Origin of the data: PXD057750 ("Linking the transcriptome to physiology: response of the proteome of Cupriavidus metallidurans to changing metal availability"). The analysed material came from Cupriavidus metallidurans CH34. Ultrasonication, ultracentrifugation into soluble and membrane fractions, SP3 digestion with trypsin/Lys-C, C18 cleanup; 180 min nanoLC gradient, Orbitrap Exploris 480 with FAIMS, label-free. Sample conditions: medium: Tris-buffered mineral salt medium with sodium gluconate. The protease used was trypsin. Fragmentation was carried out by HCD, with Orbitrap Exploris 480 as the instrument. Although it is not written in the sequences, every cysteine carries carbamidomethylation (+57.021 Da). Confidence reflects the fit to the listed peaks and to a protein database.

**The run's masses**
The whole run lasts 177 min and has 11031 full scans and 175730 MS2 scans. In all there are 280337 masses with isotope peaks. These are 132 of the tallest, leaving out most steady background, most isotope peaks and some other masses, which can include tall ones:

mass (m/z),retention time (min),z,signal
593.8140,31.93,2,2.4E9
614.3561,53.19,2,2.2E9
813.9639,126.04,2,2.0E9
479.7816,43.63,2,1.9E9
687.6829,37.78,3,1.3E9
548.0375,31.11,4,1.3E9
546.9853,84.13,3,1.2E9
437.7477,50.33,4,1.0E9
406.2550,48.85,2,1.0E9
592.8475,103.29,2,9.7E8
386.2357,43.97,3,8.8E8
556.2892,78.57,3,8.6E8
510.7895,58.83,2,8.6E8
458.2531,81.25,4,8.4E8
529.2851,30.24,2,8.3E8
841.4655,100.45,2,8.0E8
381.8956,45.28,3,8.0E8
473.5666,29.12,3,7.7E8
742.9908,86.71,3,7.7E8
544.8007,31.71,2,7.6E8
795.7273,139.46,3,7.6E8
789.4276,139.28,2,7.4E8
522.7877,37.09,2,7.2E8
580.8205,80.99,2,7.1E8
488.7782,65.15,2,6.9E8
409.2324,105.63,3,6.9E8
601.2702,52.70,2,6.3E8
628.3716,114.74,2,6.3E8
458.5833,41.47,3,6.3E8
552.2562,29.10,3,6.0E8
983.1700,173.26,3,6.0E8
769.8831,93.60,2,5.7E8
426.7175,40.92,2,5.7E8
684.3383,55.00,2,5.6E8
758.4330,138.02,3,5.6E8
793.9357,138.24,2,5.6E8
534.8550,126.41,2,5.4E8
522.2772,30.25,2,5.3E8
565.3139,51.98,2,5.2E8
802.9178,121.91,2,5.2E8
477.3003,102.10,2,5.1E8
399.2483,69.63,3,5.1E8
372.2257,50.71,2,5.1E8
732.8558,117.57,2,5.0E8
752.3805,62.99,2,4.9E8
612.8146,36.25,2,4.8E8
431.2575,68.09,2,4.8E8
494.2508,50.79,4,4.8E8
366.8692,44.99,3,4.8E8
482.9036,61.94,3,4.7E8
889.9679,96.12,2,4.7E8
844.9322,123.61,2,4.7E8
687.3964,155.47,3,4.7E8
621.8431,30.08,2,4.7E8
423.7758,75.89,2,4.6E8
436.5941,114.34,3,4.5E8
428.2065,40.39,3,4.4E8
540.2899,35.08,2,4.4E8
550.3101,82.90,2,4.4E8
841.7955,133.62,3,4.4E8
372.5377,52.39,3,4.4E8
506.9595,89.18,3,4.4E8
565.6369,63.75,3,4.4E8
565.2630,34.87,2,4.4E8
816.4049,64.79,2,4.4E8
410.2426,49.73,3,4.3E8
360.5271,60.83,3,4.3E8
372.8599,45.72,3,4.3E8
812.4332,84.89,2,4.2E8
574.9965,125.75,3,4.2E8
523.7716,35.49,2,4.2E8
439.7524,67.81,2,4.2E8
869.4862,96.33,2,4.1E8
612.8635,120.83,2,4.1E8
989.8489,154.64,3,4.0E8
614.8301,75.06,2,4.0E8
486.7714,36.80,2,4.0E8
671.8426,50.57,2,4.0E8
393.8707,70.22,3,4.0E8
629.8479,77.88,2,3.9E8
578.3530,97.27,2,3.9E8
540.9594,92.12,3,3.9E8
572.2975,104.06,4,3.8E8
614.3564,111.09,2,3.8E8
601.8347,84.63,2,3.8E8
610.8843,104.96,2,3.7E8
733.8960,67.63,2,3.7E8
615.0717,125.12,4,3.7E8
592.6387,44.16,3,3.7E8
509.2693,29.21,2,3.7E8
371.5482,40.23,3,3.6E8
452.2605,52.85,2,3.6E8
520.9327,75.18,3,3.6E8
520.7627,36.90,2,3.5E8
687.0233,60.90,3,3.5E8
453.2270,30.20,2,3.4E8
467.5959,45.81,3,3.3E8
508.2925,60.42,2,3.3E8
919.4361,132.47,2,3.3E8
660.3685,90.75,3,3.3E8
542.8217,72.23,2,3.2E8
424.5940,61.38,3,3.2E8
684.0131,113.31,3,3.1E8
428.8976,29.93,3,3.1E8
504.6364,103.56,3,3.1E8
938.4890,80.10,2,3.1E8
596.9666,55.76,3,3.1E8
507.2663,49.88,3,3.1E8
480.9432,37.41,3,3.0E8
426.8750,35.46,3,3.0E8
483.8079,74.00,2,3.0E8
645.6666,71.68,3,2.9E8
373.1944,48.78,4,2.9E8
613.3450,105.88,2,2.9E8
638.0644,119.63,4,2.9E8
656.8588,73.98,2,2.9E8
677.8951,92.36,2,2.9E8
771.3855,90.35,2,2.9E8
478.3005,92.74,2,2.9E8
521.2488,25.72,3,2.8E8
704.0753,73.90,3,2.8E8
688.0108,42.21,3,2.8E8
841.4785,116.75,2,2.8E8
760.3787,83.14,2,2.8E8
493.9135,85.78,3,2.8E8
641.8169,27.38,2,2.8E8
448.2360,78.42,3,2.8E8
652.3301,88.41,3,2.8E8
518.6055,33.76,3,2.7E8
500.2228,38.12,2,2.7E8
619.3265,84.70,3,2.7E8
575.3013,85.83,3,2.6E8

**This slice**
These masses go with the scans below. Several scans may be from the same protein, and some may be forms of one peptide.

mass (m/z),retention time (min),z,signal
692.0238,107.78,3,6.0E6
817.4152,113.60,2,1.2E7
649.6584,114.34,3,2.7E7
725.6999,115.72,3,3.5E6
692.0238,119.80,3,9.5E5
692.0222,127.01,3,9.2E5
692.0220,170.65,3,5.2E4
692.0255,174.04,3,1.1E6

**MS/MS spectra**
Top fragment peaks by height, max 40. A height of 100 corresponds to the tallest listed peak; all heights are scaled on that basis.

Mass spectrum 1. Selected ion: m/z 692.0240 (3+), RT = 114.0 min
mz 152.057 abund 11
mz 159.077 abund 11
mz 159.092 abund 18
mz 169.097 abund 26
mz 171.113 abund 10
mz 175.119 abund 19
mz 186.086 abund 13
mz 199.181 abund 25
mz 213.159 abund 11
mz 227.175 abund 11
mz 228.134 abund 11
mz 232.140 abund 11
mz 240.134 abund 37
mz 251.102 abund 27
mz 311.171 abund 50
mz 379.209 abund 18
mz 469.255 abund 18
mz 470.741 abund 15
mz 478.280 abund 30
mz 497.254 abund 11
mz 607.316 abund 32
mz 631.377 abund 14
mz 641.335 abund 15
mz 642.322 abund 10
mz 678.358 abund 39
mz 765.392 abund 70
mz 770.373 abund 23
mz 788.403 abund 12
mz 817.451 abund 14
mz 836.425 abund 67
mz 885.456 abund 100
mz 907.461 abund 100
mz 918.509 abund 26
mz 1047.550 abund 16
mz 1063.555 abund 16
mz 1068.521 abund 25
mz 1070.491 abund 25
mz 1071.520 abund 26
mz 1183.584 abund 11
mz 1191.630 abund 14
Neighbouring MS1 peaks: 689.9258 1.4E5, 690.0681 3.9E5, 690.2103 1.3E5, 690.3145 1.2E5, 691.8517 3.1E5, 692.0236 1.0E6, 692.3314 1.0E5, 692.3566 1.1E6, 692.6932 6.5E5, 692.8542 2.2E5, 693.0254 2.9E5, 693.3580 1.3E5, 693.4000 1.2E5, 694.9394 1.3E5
First choice: LLQDN[Deamidated]GQIGAGVAASAEVFGR (prob. 0.85); else LLQDNGQ[Deamidated]IGAGVAASAEVFGR (prob. 0.10)
Peak assignments, assuming the first: y1 175.119, y2 232.140, y3 379.209, y4 478.280, y5 607.316, y6 678.358, y7 765.392, y8 836.425, y9 907.461, y11 1063.555, y13 1191.630, b2 227.175, b7 770.373, b11 1068.521, a2 199.181, int(AS) 159.077, int(IG) 171.113, int(GQ) 186.086, int(AGV) 228.134

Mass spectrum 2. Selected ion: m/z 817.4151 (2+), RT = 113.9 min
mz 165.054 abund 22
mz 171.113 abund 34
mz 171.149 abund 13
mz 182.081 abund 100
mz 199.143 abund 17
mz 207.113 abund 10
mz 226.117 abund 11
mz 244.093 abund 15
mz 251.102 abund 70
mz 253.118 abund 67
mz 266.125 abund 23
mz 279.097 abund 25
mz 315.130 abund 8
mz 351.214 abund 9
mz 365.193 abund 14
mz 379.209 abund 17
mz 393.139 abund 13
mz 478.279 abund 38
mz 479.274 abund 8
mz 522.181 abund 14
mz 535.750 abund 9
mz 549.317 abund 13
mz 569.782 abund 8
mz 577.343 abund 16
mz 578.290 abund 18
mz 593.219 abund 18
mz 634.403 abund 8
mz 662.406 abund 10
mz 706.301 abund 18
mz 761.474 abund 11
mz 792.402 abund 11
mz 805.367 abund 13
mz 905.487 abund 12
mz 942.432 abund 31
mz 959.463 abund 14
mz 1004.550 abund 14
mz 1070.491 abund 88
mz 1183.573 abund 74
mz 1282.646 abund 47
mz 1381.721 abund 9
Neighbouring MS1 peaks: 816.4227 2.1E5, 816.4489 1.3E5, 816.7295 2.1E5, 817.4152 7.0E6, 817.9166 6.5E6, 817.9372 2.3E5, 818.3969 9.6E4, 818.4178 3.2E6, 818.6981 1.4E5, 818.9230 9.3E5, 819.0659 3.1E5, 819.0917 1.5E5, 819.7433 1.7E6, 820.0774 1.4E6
First choice: DYNEALVHQIVVAY (prob. 0.99)
Peak assignments: y1 182.081, y2 253.118, b2 279.097, b3 393.139, b4 522.181, b5 593.219, b6 706.301, b7 805.367, b8 942.432, b9 1070.491, b9++ 535.750, b10 1183.573, b11 1282.646, b12 1381.721, a2 251.102, int(VA) 171.113, int(VV-CO) 171.149, int(VV) 199.143, int(NE) 244.093, int(HQ) 266.125, int(NEA) 315.130, int(VHQ) 365.193, int(HQI) 379.209, int(LVHQ) 478.279

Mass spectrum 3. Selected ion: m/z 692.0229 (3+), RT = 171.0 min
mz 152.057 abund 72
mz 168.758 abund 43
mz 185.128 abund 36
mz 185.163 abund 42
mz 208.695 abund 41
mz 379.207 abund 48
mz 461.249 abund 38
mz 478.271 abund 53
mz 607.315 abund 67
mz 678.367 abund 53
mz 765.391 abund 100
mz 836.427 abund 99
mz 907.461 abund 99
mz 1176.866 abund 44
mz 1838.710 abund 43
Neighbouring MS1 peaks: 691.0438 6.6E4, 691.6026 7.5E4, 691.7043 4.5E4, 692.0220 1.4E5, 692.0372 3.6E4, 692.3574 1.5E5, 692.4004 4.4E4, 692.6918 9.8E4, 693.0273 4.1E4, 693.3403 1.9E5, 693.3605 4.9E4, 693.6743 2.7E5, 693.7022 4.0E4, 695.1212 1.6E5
The same precursor as scan 1, but 57 min later. The peaks in common include scan 1's y3, y4, y5, y6, y7, y8 and y9.
First choice: LLQDN[Deamidated]GQIGAGVAASAEVFGR (prob. 0.85)
Peak assignments: y3 379.207, y4 478.271, y5 607.315, y6 678.367, y7 765.391, y8 836.427, y9 907.461, y4-NH3 461.249

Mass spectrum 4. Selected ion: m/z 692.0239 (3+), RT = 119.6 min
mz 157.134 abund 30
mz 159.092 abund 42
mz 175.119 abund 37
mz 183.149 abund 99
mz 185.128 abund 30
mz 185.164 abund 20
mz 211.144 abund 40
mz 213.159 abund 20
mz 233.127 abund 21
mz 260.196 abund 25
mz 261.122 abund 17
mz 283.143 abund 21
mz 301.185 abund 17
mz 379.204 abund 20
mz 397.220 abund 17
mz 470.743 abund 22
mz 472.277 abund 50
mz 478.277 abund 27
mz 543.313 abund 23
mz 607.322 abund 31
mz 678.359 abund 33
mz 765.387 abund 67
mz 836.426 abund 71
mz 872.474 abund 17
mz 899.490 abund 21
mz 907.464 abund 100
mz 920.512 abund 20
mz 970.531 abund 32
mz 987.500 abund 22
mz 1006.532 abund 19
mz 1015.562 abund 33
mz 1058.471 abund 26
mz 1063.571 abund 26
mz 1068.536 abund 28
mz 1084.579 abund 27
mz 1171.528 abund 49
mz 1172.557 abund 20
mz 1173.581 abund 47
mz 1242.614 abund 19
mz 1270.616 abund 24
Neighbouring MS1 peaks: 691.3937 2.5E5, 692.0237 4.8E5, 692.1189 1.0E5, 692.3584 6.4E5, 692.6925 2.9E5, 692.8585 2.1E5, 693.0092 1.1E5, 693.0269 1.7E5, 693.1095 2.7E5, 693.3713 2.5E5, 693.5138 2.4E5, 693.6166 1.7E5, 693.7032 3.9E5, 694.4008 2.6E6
Same precursor as scan 1, but 6 min later. Recurring here: scan 1's y1, y3, y4, y5, y6, y7, y8 and y9.
First choice: LLQDN[Deamidated]GQIGAGVAASAEVFGR (prob. 0.90)
Peak assignments: y1 175.119, y3 379.204, y4 478.277, y5 607.322, y6 678.359, y7 765.387, y8 836.426, y9 907.464, y10 1006.532, b11 1068.536

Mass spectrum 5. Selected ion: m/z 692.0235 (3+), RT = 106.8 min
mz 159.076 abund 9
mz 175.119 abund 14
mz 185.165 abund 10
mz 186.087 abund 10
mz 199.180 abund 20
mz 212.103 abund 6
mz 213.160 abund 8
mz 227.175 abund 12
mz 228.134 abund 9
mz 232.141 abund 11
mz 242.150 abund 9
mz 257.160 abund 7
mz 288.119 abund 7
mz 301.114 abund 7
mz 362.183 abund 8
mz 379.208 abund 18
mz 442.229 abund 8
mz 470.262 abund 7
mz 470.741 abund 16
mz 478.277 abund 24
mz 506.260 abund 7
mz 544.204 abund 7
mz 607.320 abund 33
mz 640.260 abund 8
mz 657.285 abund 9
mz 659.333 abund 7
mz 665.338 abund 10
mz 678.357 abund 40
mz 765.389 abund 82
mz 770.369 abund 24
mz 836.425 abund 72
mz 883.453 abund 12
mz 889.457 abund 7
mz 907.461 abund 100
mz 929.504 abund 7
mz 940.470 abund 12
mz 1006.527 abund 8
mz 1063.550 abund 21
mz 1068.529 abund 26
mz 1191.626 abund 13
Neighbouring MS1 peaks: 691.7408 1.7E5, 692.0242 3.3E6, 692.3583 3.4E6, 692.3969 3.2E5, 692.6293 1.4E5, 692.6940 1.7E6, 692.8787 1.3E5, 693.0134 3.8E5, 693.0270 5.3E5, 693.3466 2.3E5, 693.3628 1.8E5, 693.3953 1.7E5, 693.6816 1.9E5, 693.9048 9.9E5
The same precursor as scan 4, but 13 min earlier. Shared peaks include scan 4's y3, y4, y5, y6, y7, y8, y9 and y10.
First choice: LLQDN[Deamidated]GQIGAGVAASAEVFGR (prob. 0.95)
Peak assignments: y1 175.119, y2 232.141, y3 379.208, y4 478.277, y5 607.320, y6 678.357, y7 765.389, y8 836.425, y9 907.461, y10 1006.527, y11 1063.550, b2 227.175, b4 470.262, b7 770.369, b8 883.453, b9 940.470, b11 1068.529, y3-NH3 362.183, y9-H2O 889.457, a2 199.180, int(AS) 159.076, int(GQ) 186.087, int(AGV) 228.134, int(LQ) 242.150, int(SAE) 288.119, int(N[Deamidated]GQ) 301.114

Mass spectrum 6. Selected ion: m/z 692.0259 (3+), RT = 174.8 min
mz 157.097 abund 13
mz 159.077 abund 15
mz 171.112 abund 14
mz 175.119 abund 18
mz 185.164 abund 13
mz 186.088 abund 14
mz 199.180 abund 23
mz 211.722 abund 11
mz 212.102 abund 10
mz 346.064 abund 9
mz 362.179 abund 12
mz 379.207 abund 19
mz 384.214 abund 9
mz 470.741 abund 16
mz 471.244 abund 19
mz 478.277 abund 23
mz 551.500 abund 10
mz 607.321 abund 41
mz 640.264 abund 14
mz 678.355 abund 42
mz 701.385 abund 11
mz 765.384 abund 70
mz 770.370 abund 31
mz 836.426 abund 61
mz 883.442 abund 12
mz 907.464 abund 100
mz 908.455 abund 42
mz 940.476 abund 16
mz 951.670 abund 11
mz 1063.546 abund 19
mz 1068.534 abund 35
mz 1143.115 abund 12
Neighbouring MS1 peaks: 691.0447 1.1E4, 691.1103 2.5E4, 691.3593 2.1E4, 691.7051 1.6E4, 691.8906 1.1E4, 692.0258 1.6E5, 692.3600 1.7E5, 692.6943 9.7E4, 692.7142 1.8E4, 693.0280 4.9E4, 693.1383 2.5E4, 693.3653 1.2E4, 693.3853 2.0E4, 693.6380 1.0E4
The same precursor as scan 1, but 61 min later. Shared peaks include scan 1's y3, y4, y5, y6, y7, y8, y9 and y11.
First choice: LLQDN[Deamidated]GQIGAGVAASAEVFGR (prob. 0.80); else LLQ[Deamidated]DNGQIGAGVAASAEVFGR (prob. 0.15)
Peak assignments, assuming the first: y1 175.119, y3 379.207, y4 478.277, y5 607.321, y6 678.355, y7 765.384, y8 836.426, y9 907.464, y11 1063.546, b7 770.370, b8 883.442, b9 940.476, b11 1068.534, y3-NH3 362.179, a2 199.180, int(GV) 157.097, int(AS) 159.077, int(IG) 171.112, int(GQ) 186.088

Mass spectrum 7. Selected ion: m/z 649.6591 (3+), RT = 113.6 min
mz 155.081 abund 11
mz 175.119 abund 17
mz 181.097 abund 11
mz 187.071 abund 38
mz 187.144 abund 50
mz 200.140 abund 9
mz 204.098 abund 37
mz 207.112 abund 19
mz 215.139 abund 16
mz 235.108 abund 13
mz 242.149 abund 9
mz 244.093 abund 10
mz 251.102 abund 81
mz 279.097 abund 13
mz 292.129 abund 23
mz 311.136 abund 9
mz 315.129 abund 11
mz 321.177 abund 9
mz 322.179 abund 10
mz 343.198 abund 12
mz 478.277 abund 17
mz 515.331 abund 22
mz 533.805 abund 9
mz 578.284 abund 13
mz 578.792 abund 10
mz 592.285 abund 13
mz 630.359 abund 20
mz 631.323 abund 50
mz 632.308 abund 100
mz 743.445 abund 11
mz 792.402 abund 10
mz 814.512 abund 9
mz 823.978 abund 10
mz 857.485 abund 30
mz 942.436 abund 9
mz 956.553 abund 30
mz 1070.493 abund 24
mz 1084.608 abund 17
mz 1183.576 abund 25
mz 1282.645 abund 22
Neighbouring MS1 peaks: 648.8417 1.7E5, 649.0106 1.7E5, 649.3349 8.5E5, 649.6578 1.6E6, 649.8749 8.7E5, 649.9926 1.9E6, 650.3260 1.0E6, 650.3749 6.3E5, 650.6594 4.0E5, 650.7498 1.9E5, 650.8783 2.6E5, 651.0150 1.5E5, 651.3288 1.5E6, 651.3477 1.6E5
Compared with scan 2, the neutral mass is about 313.14 Da heavier. The peaks in common include that scan's b2, b8, b9, b10 and b11.
First choice: DYNEALVHQIVVAYQAN (prob. 0.90)
Peak assignments: y2 204.098, b2 279.097, b8 942.436, b9 1070.493, b10 1183.576, b10++ 592.285, b11 1282.645, y2-NH3 187.071, y3-NH3 315.129, a2 251.102, int(LVHQ) 478.277

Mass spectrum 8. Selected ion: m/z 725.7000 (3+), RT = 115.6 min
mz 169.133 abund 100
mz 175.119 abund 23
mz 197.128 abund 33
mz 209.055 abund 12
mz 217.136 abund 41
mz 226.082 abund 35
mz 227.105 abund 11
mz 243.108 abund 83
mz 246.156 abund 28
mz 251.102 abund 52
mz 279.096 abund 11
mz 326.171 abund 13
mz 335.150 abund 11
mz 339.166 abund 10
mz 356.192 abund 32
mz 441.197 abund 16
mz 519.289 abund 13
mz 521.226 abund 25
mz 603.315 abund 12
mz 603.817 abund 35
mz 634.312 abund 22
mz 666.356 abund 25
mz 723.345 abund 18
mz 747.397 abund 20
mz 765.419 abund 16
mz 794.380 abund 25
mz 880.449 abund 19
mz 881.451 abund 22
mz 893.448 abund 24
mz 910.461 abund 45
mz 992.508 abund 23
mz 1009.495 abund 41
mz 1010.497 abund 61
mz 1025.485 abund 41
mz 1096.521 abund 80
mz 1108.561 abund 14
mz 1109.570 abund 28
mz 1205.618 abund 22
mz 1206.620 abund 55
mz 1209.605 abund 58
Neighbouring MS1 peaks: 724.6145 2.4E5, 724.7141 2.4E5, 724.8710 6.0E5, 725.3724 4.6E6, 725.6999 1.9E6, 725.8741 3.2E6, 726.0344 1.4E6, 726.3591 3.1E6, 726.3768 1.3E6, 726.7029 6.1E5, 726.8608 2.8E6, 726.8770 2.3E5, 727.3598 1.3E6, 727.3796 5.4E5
Against scan 2, the neutral mass is about 541.26 Da heavier. The peaks in common include that scan's b2. Shifted by that mass: scan 2's y1 to 723.345 (y6 here), y2 to 794.380 (y7 here).
First choice: DYNEALVHQIVVAYQAN[Deamidated]AR (prob. 0.75); else DYNEALVHQIVVAYQ[Deamidated]ANAR (prob. 0.10)
Peak assignments, assuming the first: y1 175.119, y2 246.156, y6 723.345, y7 794.380, y8 893.448, y9 992.508, b2 279.096, a2 251.102

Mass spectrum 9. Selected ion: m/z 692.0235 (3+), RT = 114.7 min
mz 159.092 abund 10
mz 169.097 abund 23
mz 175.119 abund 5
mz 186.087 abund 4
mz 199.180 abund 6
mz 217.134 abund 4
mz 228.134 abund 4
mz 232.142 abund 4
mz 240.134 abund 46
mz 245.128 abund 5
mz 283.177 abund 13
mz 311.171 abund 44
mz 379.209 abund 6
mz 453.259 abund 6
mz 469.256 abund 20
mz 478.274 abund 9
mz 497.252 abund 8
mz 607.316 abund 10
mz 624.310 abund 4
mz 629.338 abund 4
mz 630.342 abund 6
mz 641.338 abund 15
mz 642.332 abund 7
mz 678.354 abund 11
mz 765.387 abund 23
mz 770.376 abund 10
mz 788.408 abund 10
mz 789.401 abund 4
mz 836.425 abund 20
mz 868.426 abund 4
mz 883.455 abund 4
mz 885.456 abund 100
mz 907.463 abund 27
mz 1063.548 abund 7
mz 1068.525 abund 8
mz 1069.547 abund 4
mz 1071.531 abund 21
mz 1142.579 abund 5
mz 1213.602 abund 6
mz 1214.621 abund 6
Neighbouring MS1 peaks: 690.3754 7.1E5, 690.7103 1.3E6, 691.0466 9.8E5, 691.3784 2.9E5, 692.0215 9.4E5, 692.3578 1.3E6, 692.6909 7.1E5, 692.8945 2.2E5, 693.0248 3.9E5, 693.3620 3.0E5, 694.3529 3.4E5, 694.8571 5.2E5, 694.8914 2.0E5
The same precursor as scan 5, but 8 min later. Shared peaks include scan 5's y3, y4, y5, y6, y7, y8, y9 and y11.
First choice: LLQDN[Deamidated]GQIGAGVAASAEVFGR (prob. 0.90)
Peak assignments: y1 175.119, y2 232.142, y3 379.209, y4 478.274, y5 607.316, y6 678.354, y7 765.387, y8 836.425, y9 907.463, y11 1063.548, b7 770.376, b8 883.455, b11 1068.525, b6-H2O 624.310, a2 199.180, int(GAG) 186.087, int(AGV) 228.134

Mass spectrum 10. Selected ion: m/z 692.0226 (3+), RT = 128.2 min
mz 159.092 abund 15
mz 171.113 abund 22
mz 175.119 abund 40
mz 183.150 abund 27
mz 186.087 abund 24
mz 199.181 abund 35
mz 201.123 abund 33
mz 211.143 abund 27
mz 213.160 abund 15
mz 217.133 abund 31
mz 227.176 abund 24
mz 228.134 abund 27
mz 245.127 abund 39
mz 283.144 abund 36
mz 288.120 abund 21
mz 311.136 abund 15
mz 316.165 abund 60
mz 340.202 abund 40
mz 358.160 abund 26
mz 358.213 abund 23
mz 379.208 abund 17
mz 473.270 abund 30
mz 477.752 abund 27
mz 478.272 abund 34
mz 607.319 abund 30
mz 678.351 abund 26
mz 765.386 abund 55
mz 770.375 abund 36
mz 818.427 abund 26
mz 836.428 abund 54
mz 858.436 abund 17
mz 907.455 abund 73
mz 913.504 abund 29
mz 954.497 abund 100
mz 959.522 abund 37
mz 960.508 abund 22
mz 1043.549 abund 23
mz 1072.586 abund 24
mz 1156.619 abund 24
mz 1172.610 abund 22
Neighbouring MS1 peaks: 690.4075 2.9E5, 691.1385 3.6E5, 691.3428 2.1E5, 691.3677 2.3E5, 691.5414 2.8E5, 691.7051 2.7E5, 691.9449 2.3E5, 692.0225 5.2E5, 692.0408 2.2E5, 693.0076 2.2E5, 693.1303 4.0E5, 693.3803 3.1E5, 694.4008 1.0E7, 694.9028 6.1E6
The same precursor as scan 3, but 43 min earlier. Recurring here: that scan's y3, y4, y5, y6, y7, y8 and y9.
First choice: LLQDN[Deamidated]GQIGAGVAASAEVFGR (prob. 0.80)
Peak assignments: y1 175.119, y3 379.208, y4 478.272, y5 607.319, y6 678.351, y7 765.386, y8 836.428, y9 907.455, b2 227.176, b7 770.375, y8-H2O 818.427, a2 199.181, int(GAG) 186.087, int(AGV) 228.134, int(SAE) 288.120

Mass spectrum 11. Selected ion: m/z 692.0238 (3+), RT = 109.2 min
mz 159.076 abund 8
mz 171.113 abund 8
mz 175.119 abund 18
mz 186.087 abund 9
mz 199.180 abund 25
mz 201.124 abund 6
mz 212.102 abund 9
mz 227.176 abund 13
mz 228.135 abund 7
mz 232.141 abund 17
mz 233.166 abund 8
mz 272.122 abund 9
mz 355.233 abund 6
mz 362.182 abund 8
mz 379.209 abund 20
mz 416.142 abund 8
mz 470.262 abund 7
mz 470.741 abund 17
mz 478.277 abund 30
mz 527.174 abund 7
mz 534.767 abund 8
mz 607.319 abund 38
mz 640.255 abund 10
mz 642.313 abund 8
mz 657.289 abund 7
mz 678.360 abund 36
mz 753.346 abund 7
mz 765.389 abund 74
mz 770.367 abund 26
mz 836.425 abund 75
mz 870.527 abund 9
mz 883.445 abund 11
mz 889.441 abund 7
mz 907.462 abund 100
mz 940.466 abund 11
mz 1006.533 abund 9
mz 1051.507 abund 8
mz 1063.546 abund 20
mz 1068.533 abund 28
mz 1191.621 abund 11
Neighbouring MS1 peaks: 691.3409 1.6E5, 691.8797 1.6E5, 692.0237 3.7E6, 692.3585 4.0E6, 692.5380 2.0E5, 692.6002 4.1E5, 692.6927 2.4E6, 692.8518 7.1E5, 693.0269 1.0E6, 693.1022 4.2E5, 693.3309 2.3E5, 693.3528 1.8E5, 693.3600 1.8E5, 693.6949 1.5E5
The same precursor as scan 4, but 10 min earlier. Recurring here: scan 4's y3, y4, y5, y6, y7, y8, y9 and y10.
First choice: LLQDN[Deamidated]GQIGAGVAASAEVFGR (prob. 0.95)
Peak assignments: y1 175.119, y2 232.141, y3 379.209, y4 478.277, y5 607.319, y6 678.360, y7 765.389, y8 836.425, y9 907.462, y10 1006.533, y11 1063.546, y13 1191.621, b2 227.176, b3 355.233, b4 470.262, b6 642.313, b7 770.367, b8 883.445, b9 940.466, b11 1068.533, y3-NH3 362.182, b7-NH3 753.346, b11-NH3 1051.507, a2 199.180, int(AS) 159.076, int(IG) 171.113, int(GQ) 186.087, int(AGV) 228.135, int(QDN[Deamidated]G) 416.142

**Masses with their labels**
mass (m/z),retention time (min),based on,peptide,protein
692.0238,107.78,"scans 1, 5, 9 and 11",LLQDN[Deamidated]GQIGAGVAASAEVFGR,rplD
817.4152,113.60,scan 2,DYNEALVHQIVVAY,rplD
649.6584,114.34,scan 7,DYNEALVHQIVVAYQAN,rplD
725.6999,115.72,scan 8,DYNEALVHQIVVAYQAN[Deamidated]AR (site uncertain),rplD
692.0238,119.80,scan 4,LLQDN[Deamidated]GQIGAGVAASAEVFGR,rplD
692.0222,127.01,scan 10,LLQDN[Deamidated]GQIGAGVAASAEVFGR (uncertain),"rplD, if the peptide is right"
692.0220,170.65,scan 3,LLQDN[Deamidated]GQIGAGVAASAEVFGR,rplD
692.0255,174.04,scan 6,LLQDN[Deamidated]GQIGAGVAASAEVFGR (site uncertain),rplD

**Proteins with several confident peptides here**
- Scans 1, 2, 3, 4, 5, 6, 7, 8, 9 and 11: 4 peptides of Large ribosomal subunit protein uL4 (rplD, Q1LI38). These scans cover residues 5-44 of its 206 residues. Scan 10 may belong here too.